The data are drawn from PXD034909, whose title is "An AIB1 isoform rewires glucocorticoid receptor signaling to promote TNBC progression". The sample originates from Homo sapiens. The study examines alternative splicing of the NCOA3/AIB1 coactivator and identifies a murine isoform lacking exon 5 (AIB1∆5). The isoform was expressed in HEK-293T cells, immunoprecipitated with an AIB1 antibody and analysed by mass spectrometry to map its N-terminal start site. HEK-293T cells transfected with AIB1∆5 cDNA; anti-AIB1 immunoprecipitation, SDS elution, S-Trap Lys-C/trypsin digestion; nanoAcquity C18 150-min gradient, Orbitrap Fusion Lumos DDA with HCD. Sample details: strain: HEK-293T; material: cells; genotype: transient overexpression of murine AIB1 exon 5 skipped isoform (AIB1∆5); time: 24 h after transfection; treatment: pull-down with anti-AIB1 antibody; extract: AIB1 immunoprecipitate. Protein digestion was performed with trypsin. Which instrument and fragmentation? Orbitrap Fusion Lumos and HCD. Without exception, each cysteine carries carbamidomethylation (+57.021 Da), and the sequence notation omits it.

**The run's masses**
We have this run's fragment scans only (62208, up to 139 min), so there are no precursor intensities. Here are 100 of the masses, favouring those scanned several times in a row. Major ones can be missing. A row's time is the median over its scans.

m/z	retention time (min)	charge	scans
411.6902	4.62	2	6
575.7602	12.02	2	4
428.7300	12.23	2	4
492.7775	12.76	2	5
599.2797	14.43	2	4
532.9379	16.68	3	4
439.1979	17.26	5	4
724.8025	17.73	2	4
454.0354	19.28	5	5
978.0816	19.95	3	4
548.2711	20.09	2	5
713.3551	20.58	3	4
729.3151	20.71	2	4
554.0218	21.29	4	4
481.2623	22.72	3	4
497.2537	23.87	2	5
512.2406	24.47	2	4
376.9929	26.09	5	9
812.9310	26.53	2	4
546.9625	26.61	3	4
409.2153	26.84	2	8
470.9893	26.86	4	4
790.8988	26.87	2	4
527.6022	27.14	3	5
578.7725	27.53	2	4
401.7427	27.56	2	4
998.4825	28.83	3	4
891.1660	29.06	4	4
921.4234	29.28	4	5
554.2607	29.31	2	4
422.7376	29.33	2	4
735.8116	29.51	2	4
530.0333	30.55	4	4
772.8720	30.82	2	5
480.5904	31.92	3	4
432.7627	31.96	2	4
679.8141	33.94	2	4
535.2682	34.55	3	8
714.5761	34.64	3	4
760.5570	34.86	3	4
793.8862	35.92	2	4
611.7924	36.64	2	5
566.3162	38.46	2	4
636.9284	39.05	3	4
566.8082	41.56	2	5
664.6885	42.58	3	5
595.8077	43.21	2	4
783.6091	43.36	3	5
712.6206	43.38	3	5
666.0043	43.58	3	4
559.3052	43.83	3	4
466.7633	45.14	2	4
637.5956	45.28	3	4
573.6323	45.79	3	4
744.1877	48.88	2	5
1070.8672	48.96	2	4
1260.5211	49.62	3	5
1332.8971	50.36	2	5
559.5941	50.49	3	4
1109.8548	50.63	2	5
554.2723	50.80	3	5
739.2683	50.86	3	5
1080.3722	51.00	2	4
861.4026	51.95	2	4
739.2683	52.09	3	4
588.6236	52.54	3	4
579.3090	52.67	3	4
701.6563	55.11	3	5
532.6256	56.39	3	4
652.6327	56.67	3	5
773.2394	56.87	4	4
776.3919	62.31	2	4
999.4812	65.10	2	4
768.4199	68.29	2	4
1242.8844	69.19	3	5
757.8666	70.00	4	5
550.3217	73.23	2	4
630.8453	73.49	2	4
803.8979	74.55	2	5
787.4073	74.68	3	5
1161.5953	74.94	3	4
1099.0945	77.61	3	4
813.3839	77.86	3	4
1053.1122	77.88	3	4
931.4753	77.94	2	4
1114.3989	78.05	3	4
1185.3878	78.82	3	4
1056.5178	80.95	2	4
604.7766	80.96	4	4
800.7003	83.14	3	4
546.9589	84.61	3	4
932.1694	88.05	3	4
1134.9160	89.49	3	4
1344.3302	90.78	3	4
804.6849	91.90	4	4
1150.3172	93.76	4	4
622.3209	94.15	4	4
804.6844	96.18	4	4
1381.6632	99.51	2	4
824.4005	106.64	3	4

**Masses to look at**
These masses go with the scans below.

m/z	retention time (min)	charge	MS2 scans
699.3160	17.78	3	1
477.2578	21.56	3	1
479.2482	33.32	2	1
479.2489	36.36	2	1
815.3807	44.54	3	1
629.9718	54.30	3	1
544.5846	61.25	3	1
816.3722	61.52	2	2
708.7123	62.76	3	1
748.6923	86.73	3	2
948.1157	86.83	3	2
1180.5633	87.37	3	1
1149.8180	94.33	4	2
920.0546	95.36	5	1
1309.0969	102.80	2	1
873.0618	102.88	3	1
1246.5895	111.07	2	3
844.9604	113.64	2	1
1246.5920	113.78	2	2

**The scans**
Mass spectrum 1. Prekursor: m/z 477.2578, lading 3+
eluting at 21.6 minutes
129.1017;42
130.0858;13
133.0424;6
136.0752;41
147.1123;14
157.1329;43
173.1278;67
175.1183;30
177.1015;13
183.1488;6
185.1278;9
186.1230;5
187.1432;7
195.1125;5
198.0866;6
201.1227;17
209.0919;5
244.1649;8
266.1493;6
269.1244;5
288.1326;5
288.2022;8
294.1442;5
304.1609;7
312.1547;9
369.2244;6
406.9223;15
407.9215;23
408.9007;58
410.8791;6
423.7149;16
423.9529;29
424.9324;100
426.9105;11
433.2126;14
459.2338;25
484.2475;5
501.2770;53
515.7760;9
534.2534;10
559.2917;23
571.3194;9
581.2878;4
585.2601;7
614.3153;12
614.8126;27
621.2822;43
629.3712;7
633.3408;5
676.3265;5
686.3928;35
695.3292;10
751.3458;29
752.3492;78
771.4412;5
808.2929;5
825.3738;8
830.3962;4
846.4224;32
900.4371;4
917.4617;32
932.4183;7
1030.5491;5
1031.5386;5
Plausible peptides:
#1 ALQSLACGKPTQR, near certain
Assigned peaks: 501.2770 is y4+, 157.1329 is a2+, 686.3928 is y6+, 917.4617 is y8+, 846.4224 is y7+, 175.1183 is y1+, 614.8126 is y11-NH3++, 459.2338 is y8++, 559.2917 is y10++, 423.7149 is y7++, 614.3153 is y11-H2O++, 515.7760 is y9++, 185.1278 is b2+, 629.3712 is y5+, 133.0424 is immonium C(cam), 484.2475 is y4-NH3+, 1030.5491 is y9+, 900.4371 is y8-NH3+

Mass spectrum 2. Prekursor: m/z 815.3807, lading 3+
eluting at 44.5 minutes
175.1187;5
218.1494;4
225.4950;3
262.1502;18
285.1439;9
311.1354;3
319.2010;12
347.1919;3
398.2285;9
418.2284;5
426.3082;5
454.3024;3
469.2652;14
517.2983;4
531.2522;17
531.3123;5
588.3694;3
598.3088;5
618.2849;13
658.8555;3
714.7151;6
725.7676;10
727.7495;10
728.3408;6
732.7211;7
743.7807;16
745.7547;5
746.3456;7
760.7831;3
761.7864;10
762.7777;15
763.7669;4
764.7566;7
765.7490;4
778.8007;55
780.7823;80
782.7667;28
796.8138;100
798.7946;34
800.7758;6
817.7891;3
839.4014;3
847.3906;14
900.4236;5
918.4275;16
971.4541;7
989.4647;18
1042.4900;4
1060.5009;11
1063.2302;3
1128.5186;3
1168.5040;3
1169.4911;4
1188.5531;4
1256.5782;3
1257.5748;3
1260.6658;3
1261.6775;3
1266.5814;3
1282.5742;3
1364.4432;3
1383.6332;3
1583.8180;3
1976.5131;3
Plausible peptides:
#1 LGLGLDDESNNQQAAATQSPGDSR, near certain
Assigned peaks: 262.1502 is y2+, 989.4647 is y10+, 531.2522 is y5+, 918.4275 is y9+, 847.3906 is y8+, 618.2849 is y6+, 1060.5009 is y11+, 746.3456 is y7+, 971.4541 is y10-H2O+, 426.3082 is a5+, 175.1187 is y1+, 900.4236 is b9+, 1188.5531 is y12+, 1042.4900 is y11-H2O+, 1128.5186 is b11+, 1257.5748 is b12+ isotope, 1256.5782 is b12+, 454.3024 is b5+

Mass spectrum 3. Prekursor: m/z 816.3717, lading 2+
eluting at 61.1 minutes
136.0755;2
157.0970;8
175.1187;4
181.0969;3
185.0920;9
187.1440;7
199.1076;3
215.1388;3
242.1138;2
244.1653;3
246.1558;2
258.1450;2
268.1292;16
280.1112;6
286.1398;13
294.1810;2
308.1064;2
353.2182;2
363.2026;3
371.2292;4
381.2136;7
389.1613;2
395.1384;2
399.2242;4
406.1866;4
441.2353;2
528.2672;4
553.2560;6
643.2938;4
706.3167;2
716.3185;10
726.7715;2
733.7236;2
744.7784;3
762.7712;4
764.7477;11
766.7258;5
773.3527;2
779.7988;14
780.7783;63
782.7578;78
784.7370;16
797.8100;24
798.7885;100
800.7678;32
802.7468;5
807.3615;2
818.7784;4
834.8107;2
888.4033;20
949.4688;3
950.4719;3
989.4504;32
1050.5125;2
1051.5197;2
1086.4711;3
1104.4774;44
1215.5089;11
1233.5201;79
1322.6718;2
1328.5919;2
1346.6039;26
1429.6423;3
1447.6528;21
Plausible peptides:
#1 SPLTEDTATYFCAR, toss-up
#2 SLPTEDTATYFCAR, long shot
Assigned peaks, taking the likeliest candidate: 1233.5201 is y10+, 1104.4774 is y9+, 989.4504 is y8+, 1447.6528 is y12+, 888.4033 is y7+, 1215.5089 is y10-H2O+, 716.3185 is y5+, 185.0920 is b2+, 157.0970 is a2+, 381.2136 is b4-H2O+, 553.2560 is y4+, 399.2242 is b4+, 528.2672 is b5+, 371.2292 is a4+, 643.2938 is b6+, 406.1866 is y3+, 175.1187 is y1+, 1429.6423 is y12-H2O+, 1086.4711 is y9-H2O+, 807.3615 is precursor-H2O++, 389.1613 is y3-NH3+, 246.1558 is y2+, 136.0755 is immonium Y, 441.2353 is internal PLTE

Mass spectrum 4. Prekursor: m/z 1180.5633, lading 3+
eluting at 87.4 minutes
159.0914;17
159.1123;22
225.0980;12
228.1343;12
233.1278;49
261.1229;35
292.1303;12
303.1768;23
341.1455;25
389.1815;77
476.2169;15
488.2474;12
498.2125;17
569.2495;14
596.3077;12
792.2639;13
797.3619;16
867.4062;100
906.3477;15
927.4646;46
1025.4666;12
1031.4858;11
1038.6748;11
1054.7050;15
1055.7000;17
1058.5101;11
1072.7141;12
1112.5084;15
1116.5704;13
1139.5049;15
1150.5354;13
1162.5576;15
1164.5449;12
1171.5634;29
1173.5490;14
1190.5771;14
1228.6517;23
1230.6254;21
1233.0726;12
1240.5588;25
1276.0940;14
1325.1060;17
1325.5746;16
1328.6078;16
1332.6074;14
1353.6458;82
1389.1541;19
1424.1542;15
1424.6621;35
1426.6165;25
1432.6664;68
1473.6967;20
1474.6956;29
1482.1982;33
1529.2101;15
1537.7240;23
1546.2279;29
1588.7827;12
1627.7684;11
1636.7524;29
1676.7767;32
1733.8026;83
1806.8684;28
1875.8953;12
Plausible peptides:
#1 SHCIAEVEKDAIPENLPPLTADFAEDKDVCK(+27.99), long shot
#2 SHCIAEVEKDAIPENLPPLTADFAEDK(+27.99)DVCK, long shot
Assigned peaks, taking the likeliest candidate: 867.4062 is y15++, 1733.8026 is y15+, 1353.6458 is b12+, 1636.7524 is y14+, 1806.8684 is b16+, 1426.6165 is y12+, 341.1455 is internal PEN, 1240.5588 is b11+, 498.2125 is b4+, 797.3619 is b7+, 1325.5746 is y11+, 1139.5049 is y9+, 569.2495 is b5+, 225.0980 is b2+

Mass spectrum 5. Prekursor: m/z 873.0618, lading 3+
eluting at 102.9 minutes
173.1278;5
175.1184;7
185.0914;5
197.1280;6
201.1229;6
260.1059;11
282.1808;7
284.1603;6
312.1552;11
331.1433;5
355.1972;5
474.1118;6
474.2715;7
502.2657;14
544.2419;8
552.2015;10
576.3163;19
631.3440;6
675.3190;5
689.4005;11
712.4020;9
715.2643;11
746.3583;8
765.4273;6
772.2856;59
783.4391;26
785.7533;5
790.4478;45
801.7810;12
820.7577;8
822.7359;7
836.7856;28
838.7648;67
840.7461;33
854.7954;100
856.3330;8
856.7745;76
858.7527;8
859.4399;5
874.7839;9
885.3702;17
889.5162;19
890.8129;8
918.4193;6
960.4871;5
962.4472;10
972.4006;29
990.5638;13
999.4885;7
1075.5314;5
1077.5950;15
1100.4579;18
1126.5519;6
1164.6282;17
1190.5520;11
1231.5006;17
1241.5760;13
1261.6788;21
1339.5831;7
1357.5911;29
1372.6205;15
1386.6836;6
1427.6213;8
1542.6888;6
Plausible peptides:
#1 LSEVFEQEIDPVMQSLGYCCGR, near certain
Assigned peaks: 772.2856 is y6+, 972.4006 is y8+, 1100.4579 is y9+, 1231.5006 is y10+, 885.3702 is y7+, 715.2643 is y5+, 312.1552 is b3-H2O+, 1190.5520 is b10+, 962.4472 is b8+, 552.2015 is y4+, 1427.6213 is y12+, 175.1184 is y1+, 1386.6836 is b12+, 201.1229 is b2+, 1075.5314 is b9+, 173.1278 is a2+

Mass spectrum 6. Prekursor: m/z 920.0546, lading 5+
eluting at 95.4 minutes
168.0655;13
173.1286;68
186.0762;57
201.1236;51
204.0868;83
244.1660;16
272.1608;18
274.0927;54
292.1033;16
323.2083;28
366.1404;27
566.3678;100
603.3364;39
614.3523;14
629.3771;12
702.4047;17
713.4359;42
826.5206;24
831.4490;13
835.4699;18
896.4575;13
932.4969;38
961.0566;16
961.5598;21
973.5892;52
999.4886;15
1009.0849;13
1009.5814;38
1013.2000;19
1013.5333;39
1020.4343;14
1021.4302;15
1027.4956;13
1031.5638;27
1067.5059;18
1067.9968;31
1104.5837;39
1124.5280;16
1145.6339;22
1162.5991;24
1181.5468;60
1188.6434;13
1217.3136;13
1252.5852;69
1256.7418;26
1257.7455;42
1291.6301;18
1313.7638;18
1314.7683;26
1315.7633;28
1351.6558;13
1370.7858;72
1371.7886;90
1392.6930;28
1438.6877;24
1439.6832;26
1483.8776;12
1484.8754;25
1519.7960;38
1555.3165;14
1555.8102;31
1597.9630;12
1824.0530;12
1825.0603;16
Plausible peptides: not identified

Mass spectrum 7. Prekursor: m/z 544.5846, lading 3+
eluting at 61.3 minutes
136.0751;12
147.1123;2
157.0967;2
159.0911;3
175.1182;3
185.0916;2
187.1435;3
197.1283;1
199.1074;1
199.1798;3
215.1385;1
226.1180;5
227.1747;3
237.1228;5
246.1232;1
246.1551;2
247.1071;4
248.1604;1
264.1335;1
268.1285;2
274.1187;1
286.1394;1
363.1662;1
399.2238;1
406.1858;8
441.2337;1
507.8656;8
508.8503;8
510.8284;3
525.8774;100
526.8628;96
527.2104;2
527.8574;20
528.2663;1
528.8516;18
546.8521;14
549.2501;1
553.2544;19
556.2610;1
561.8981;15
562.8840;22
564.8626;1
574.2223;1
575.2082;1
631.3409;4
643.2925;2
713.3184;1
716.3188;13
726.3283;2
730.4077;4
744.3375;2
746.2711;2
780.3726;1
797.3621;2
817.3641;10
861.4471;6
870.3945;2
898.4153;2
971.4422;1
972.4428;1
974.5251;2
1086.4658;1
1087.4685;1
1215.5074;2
Plausible peptides:
#1 SLPTEDTATYFCAR, near certain
Assigned peaks: 553.2544 is y4+, 716.3188 is y5+, 136.0751 is immonium Y, 817.3641 is y6+, 406.1858 is y3+, 175.1182 is y1+, 1215.5074 is y10-H2O+, 870.3945 is y7-H2O+, 797.3621 is b8-H2O+, 643.2925 is b6+, 726.3283 is b7-H2O+, 898.4153 is b9-H2O+, 744.3375 is b7+, 246.1551 is y2+, 972.4428 is y8-H2O+ isotope, 971.4422 is y8-H2O+, 1087.4685 is y9-H2O+ isotope, 528.2663 is b5+, 1086.4658 is y9-H2O+, 399.2238 is b4+

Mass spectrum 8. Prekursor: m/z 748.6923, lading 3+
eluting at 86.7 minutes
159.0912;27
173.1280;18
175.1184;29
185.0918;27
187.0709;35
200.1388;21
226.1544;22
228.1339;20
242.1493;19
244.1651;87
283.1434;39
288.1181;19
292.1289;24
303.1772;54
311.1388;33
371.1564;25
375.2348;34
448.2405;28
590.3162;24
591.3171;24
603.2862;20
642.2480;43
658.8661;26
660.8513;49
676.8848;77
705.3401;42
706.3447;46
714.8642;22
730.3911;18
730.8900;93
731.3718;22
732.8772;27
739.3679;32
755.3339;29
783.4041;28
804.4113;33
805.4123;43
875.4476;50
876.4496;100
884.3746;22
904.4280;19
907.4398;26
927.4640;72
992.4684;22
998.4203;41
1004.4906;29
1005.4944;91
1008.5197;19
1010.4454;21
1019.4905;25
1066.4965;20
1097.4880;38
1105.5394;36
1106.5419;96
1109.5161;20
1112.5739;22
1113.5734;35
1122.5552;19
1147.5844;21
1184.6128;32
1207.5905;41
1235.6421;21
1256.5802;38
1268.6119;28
Plausible peptides:
#1 HCNMVLENVKEMWTEVPK, very likely
Assigned peaks: 244.1651 is y2+, 642.2480 is b5+, 998.4203 is b8+, 1097.4880 is b9+, 755.3339 is b6+, 159.0912 is immonium W, 1019.4905 is y8+, 226.1544 is y2-H2O+, 884.3746 is b7+, 1147.5844 is y9+
Another precursor seems to contribute: GETTTEAVDAATAEK (2+), giving 187.0709 is b2+, 288.1181 is b3+, 448.2405 is y4+, 590.3162 is y6+, 705.3401 is y7+, 804.4113 is y8+, 875.4476 is y9+, 1004.4906 is y10+, 1105.5394 is y11+

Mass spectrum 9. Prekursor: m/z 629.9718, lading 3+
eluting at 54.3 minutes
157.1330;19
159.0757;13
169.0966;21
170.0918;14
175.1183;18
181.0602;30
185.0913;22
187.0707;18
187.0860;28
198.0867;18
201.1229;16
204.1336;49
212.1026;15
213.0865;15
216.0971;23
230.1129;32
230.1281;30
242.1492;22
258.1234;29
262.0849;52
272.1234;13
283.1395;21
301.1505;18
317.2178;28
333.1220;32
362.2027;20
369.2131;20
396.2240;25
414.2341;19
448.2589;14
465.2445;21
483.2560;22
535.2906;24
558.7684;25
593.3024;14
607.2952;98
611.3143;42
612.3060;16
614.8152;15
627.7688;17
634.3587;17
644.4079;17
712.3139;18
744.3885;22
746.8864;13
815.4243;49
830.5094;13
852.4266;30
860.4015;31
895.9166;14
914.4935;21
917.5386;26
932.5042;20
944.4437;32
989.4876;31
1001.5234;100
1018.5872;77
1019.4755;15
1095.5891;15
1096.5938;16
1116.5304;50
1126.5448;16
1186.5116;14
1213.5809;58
Plausible peptides:
#1 PASGNTFSHHSMVSMLGK, very likely
Assigned peaks: 607.2952 is y11++, 1213.5809 is y11+, 204.1336 is y2+, 944.4437 is precursor++, 989.4876 is y9+, 860.4015 is y16++, 852.4266 is y8+, 317.2178 is y3+, 535.2906 is y5+, 216.0971 is internal ASG, 169.0966 is b2+, 198.0867 is internal ASG-H2O, 634.3587 is y6+, 627.7688 is b12++, 1126.5448 is y10+, 895.9166 is y17++, 448.2589 is y4+

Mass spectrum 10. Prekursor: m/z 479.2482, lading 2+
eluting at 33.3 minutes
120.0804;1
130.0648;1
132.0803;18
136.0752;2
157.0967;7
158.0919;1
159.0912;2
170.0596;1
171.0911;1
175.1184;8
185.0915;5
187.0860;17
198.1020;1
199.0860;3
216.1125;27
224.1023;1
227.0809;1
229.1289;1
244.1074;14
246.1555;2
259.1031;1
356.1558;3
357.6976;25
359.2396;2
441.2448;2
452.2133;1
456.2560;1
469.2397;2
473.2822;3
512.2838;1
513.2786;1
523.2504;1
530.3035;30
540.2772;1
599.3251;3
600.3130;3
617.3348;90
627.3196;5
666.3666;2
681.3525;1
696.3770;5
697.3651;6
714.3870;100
Plausible peptides:
#1 GWPSGNLAR, near certain
Assigned peaks: 714.3870 is y7+, 617.3348 is y6+, 530.3035 is y5+, 216.1125 is a2+, 357.6976 is y7++, 244.1074 is b2+, 175.1184 is y1+, 157.0967 is internal PS-CO, 697.3651 is y7-NH3+, 696.3770 is y7-H2O+, 185.0915 is internal PS, 599.3251 is y6-H2O+, 356.1558 is internal PSGN, 600.3130 is y6-NH3+, 473.2822 is y4+, 246.1555 is y2+, 359.2396 is y3+, 469.2397 is internal PSGNL, 159.0912 is immonium W, 540.2772 is internal PSGNLA, 259.1031 is internal SGN, 456.2560 is y4-NH3+, 513.2786 is y5-NH3+, 158.0919 is y1-NH3+, 229.1289 is y2-NH3+

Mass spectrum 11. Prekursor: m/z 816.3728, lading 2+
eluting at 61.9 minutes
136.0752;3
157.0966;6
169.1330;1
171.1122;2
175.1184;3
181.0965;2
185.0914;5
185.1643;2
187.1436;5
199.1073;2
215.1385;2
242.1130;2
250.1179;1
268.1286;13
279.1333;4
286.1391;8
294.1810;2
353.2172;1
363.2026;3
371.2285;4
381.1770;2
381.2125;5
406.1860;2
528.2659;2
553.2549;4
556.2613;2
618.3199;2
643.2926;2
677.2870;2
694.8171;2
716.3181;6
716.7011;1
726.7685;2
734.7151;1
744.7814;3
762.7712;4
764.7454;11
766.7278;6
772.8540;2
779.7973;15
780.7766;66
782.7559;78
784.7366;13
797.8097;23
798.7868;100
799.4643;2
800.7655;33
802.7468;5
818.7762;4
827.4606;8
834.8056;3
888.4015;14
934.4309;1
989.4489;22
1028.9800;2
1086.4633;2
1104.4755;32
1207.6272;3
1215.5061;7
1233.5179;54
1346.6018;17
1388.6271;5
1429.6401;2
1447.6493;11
Plausible peptides:
#1 SPLTEDTATYFCAR, toss-up
#2 SLPTEDTATYFCAR, long shot
Assigned peaks, taking the likeliest candidate: 1233.5179 is y10+, 1104.4755 is y9+, 989.4489 is y8+, 888.4015 is y7+, 1447.6493 is y12+, 1215.5061 is y10-H2O+, 716.3181 is y5+, 157.0966 is a2+, 185.0914 is b2+, 381.2125 is b4-H2O+, 553.2549 is y4+, 175.1184 is y1+, 136.0752 is immonium Y, 406.1860 is y3+, 1086.4633 is y9-H2O+, 643.2926 is b6+, 528.2659 is b5+, 1429.6401 is y12-H2O+, 772.8540 is y13++, 556.2613 is internal PLTED

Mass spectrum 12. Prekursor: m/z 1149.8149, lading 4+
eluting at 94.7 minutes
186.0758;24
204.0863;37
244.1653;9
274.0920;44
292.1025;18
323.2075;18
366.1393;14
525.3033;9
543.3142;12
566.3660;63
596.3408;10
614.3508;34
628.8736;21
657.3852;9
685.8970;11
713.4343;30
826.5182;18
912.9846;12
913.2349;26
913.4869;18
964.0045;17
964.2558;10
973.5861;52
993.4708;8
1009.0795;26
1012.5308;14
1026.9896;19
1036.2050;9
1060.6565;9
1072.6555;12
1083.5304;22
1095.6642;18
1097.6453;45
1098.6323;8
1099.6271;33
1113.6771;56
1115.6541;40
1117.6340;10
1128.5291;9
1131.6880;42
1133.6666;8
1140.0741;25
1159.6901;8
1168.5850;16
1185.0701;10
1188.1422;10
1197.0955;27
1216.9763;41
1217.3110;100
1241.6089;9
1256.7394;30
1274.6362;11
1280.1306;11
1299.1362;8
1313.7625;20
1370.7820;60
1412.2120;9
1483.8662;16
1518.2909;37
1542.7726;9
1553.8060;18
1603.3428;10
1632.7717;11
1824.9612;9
Plausible peptides:
#1 VDKTVAPSTCSKPTCPPPELLGGPSVFIFPPKPK plus O-linked sugar of composition HexNAc1Hex1NeuAc2 (+947.323 Da), site not determined, very likely
Assigned peaks: 1217.3110 is Y0+++ isotope, 566.3660 is y5+, 1370.7820 is y13+, 973.5861 is y8+, 274.0920 is ox NeuAc-H2O, 1216.9763 is Y0+++, 1518.2909 is y28++, 204.0863 is ox HexNAc, 614.3508 is b6+, 713.4343 is y6+, 1256.7394 is y11+, 1197.0955 is b23++, 913.2349 is Y0++++ isotope, 1009.0795 is y19++, 1140.0741 is b21++, 186.0758 is ox HexNAc-H2O, 1083.5304 is b20++, 628.8736 is y11++, 1313.7625 is y12+, 1026.9896 is b19++, 826.5182 is y7+, 1553.8060 is y29++, 323.2075 is internal PPK, 913.4869 is Y0++++ 2nd isotope, 292.1025 is ox NeuAc, 1483.8662 is y14+, 1168.5850 is b22++, 1012.5308 is y28+++, 366.1393 is ox HexHexNAc, 912.9846 is Y0++++, 543.3142 is b5+, 1072.6555 is y9+, 1280.1306 is b25-H2O++, 1632.7717 is b15+, 685.8970 is y13++, 1274.6362 is b12+, 1603.3428 is y30++, 596.3408 is b6-H2O+, 1188.1422 is y22++, 1128.5291 is b11-H2O+, 244.1653 is y2+, 1036.2050 is y29+++, 525.3033 is b5-H2O+, 1412.2120 is b27++, 1824.9612 is Y0++, 657.3852 is y12++, 1159.6901 is y10+

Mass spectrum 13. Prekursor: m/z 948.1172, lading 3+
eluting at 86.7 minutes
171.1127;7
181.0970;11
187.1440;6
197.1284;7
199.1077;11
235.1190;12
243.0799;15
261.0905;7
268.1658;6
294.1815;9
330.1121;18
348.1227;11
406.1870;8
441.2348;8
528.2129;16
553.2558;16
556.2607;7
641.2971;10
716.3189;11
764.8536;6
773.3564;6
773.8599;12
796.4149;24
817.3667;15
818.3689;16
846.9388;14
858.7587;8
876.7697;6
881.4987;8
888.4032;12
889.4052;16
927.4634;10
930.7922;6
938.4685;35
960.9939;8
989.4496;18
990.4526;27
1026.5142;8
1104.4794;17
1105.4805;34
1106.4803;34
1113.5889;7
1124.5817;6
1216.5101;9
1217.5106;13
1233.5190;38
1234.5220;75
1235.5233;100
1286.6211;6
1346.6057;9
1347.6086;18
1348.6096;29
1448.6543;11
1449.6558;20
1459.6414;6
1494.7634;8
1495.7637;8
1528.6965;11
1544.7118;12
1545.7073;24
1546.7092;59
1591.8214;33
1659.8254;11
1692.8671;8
Plausible peptides:
#1 ITAEDCTMEVTPGAEIQDGRFNLFK, very likely
Assigned peaks: 1233.5190 is b11-H2O+, 1591.8214 is y14+, 1348.6096 is b24++, 796.4149 is y14++, 846.9388 is y15++, 294.1815 is y2+, 1495.7637 is y13+ isotope, 1026.5142 is y18++, 1692.8671 is y15+, 960.9939 is y17++, 881.4987 is y7+, 1494.7634 is y13+, 197.1284 is b2-H2O+, 187.1440 is a2+, 1124.5817 is y9+, 268.1658 is b3-H2O+

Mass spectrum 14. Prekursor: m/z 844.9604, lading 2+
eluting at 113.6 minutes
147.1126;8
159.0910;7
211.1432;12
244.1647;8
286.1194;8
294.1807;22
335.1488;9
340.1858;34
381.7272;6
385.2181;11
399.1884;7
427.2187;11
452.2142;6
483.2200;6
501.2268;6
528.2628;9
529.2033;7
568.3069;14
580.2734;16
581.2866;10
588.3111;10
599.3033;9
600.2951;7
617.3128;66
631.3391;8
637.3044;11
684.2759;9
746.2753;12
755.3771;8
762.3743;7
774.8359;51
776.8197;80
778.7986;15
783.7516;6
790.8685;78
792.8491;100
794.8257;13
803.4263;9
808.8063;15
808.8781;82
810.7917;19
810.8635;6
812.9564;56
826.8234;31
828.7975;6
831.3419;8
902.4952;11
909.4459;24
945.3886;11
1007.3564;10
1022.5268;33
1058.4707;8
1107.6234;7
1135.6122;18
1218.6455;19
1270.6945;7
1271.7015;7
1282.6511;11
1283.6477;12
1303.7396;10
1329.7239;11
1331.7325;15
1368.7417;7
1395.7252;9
Plausible peptides:
#1 RLDFTEFLLM(+15.99)IFK, very likely
Assigned peaks: 812.9564 is precursor-CH4SO++, 1022.5268 is b8+, 909.4459 is b7+, 294.1807 is y2+, 1218.6455 is b10-CH4SO+, 1135.6122 is b9+, 1331.7325 is b11-CH4SO+, 568.3069 is b9++, 1283.6477 is b10+ isotope, 1282.6511 is b10+, 385.2181 is b3+, 1395.7252 is b11+, 147.1126 is y1+, 1107.6234 is a9+, 762.3743 is b6+

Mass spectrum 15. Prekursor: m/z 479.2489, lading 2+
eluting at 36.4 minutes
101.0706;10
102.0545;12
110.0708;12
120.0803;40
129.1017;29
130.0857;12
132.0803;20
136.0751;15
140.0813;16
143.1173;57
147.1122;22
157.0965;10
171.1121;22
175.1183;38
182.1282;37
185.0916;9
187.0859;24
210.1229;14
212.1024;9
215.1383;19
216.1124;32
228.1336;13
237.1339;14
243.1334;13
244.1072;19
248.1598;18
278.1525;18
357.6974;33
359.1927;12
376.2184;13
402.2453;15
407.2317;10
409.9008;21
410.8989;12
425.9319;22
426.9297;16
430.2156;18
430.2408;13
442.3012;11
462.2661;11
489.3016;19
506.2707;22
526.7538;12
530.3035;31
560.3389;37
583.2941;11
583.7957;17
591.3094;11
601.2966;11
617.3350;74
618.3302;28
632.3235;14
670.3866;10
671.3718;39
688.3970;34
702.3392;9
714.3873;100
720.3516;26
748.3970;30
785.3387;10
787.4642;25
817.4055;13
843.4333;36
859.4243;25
The same precursor as scan 10, but 3 min later. Recurring here: scan 10's b2+, y1+, y5+, y6+, y7+ and y7++.
Plausible peptides:
#1 GWPSGNLAR, very likely
Assigned peaks: 714.3873 is y7+, 617.3350 is y6+, 175.1183 is y1+, 357.6974 is y7++, 216.1124 is a2+, 530.3035 is y5+, 244.1072 is b2+
Another precursor seems to contribute: GLVQALQTK (2+), giving 147.1122 is y1+, 171.1121 is b2+, 248.1598 is y2+, 376.2184 is y3+, 489.3016 is y4+, 560.3389 is y5+, 688.3970 is y6+, 787.4642 is y7+

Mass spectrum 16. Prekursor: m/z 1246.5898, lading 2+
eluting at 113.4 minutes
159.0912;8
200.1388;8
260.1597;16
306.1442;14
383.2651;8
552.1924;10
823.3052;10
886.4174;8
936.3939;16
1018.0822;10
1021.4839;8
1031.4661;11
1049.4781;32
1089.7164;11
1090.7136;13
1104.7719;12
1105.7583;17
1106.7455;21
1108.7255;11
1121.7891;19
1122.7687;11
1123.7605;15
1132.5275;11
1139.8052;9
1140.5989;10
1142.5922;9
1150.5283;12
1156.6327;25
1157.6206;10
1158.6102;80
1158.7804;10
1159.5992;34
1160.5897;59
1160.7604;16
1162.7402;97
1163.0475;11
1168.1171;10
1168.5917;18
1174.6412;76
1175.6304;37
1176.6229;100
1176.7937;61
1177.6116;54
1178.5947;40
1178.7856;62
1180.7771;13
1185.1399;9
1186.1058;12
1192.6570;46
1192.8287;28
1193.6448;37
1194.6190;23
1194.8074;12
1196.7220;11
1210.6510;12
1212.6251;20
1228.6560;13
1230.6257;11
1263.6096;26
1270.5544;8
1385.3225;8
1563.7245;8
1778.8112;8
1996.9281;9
Plausible peptides:
#1 YKDEDGDLITIFDSSDLSFAIQ, very likely
Assigned peaks: 1049.4781 is b9+, 1263.6096 is b11+, 260.1597 is y2+, 936.3939 is b8+, 1150.5283 is b10+, 1031.4661 is b9-H2O+, 823.3052 is b7+, 1021.4839 is a9+

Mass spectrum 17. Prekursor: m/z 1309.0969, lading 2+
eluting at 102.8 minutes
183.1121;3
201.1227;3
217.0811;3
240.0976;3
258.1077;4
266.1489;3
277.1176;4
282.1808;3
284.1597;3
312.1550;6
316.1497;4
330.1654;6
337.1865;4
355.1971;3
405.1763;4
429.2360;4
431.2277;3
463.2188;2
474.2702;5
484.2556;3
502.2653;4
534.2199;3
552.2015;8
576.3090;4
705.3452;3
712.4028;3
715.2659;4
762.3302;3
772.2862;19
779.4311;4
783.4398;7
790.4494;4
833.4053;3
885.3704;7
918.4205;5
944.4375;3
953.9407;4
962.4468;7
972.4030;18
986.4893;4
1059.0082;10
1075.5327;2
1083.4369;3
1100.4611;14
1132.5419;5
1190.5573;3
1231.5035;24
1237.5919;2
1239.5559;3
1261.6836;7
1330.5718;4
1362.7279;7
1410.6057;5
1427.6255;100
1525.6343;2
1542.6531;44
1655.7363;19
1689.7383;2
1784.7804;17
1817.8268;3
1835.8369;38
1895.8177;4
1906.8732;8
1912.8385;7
Same neutral mass as scan 5, in a different charge state and at about the same time. Recurring here: that scan's y4+, y5+, y6+, y7+, y8+, y9+, y10+ and y12+.
Plausible peptides:
#1 LSEVFEQEIDPVMQSLGYCCGR, near certain
Assigned peaks: 1427.6255 is y12+, 1542.6531 is y13+, 1231.5035 is y10+, 1655.7363 is y14+, 772.2862 is y6+, 972.4030 is y8+, 1784.7804 is y15+, 1100.4611 is y9+, 552.2015 is y4+, 1912.8385 is y16+, 962.4468 is b8+, 885.3704 is y7+, 312.1550 is b3-H2O+, 330.1654 is b3+, 1410.6057 is y12-NH3+, 405.1763 is internal FEQ, 576.3090 is b5+, 277.1176 is internal FE, 1895.8177 is y16-NH3+, 258.1077 is internal EQ, 715.2659 is y5+, 1330.5718 is y11+, 429.2360 is b4+, 316.1497 is internal SEV, 705.3452 is b6+, 833.4053 is b7+, 534.2199 is internal FEQE, 944.4375 is b8-H2O+, 217.0811 is internal SE, 240.0976 is internal EQ-H2O, 1190.5573 is b10+, 201.1227 is b2+, 183.1121 is b2-H2O+, 1083.4369 is y9-NH3+, 1525.6343 is y13-NH3+, 463.2188 is internal SEVF, 1075.5327 is b9+

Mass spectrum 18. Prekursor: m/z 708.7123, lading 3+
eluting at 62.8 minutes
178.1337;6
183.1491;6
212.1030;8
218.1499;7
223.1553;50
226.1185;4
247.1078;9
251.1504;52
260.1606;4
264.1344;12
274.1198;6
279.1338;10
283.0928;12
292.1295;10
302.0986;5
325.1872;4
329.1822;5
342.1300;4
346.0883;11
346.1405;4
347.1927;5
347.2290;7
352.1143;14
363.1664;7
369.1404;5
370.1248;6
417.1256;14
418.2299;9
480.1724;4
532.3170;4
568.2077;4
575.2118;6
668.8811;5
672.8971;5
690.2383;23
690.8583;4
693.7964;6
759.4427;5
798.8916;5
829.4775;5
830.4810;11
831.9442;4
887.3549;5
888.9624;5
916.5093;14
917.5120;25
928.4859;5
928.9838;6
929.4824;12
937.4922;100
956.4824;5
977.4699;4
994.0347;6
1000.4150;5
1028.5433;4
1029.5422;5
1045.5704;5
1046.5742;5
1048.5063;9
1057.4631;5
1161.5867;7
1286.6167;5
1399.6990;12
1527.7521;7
Plausible peptides:
#1 HLPNLTEEQRNGFIQSLK, likely
Assigned peaks: 937.4922 is y16++, 251.1504 is b2+, 223.1553 is a2+, 929.4824 is y16-NH3++ isotope, 347.2290 is y3+, 928.9838 is y16-NH3++, 994.0347 is y17++, 329.1822 is internal NLT, 1046.5742 is y9-NH3+ isotope, 928.4859 is y16-H2O++, 888.9624 is y15++, 1045.5704 is y9-NH3+, 325.1872 is internal LPN, 831.9442 is y14++

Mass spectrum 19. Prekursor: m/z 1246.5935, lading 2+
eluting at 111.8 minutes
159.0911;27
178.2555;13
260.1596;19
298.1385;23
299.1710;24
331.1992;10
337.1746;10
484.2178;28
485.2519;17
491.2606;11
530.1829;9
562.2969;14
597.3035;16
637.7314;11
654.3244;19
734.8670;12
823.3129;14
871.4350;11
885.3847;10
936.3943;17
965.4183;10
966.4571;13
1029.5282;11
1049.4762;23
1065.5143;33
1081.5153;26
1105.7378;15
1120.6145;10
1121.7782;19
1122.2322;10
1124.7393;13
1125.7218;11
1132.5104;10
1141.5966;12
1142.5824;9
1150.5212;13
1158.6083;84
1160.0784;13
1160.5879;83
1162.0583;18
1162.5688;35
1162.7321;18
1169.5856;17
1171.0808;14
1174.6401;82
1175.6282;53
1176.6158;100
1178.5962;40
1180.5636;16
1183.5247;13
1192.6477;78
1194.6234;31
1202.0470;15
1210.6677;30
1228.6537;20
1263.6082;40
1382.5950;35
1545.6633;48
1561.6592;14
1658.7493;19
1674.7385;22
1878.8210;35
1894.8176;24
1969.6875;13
The same precursor as scan 16, but 2 min earlier. Recurring here: that scan's b7+, b8+, b9+, b10+, b11+ and y2+.
Plausible peptides:
#1 YKDEDGDLITIFDSSDLSFAIQ, very likely
Assigned peaks: 1263.6082 is b11+, 1049.4762 is b9+, 260.1596 is y2+, 936.3943 is b8+, 823.3129 is b7+, 1150.5212 is b10+, 1132.5104 is b10-H2O+, 331.1992 is y3+

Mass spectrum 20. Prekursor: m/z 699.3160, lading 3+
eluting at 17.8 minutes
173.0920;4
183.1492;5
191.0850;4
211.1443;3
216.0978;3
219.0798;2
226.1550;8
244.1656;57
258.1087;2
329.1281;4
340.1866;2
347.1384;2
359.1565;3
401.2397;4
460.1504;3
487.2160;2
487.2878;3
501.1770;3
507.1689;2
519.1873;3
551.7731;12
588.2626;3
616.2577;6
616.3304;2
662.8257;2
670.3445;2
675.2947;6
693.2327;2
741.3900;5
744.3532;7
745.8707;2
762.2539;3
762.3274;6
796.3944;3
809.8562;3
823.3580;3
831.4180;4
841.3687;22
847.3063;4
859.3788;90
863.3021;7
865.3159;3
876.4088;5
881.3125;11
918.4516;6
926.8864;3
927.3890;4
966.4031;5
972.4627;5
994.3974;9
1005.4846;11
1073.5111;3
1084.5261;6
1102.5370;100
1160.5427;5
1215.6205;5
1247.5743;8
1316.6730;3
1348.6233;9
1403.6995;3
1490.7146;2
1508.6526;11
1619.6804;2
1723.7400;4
Plausible peptides:
#1 M(+15.99)S(-18.01)QCTSSTIPSSSQEKDPK, very likely
Assigned peaks: 1102.5370 is y10+, 244.1656 is y2+, 551.7731 is y10++, 1005.4846 is y9+, 881.3125 is b8+, 994.3974 is b9+, 226.1550 is y2-H2O+, 863.3021 is b8-H2O+, 918.4516 is y8+, 1084.5261 is y10-H2O+, 616.2577 is internal PSSSQE, 876.4088 is y16++, 966.4031 is b18-H2O++, 1215.6205 is y11+, 183.1492 is internal IP-CO, 831.4180 is y7+, 927.3890 is b17++ isotope, 359.1565 is internal PSSS, 216.0978 is internal SQ, 1403.6995 is y13+, 796.3944 is y15++, 926.8864 is b17++, 211.1443 is internal IP, 762.2539 is b7-H2O+, 1316.6730 is y12+, 487.2878 is y4+, 693.2327 is b6+, 487.2160 is internal PSSSQ, 258.1087 is internal QE, 745.8707 is y14++, 616.3304 is y5+

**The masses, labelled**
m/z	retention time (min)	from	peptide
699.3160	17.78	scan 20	M(+15.99)S(-18.01)QCTSSTIPSSSQEKDPK
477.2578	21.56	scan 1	ALQSLACGKPTQR
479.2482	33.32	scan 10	GWPSGNLAR
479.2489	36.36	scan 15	GWPSGNLAR
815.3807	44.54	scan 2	LGLGLDDESNNQQAAATQSPGDSR
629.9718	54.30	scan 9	PASGNTFSHHSMVSMLGK
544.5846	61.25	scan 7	SLPTEDTATYFCAR
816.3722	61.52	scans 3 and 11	SPLTEDTATYFCAR (only a guess)
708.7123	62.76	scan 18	HLPNLTEEQRNGFIQSLK (uncertain)
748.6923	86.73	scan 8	HCNMVLENVKEMWTEVPK
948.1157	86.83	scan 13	ITAEDCTMEVTPGAEIQDGRFNLFK
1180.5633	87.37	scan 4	SHCIAEVEKDAIPENLPPLTADFAEDKDVCK(+27.99) (only a guess)
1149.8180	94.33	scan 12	VDKTVAPSTCSKPTCPPPELLGGPSVFIFPPKPK plus O-linked sugar of composition HexNAc1Hex1NeuAc2 (+947.323 Da), site not determined
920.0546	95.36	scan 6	unknown
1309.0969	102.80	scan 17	LSEVFEQEIDPVMQSLGYCCGR
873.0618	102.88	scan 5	LSEVFEQEIDPVMQSLGYCCGR
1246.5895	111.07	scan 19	YKDEDGDLITIFDSSDLSFAIQ
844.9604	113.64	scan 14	RLDFTEFLLM(+15.99)IFK
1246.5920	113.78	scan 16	YKDEDGDLITIFDSSDLSFAIQ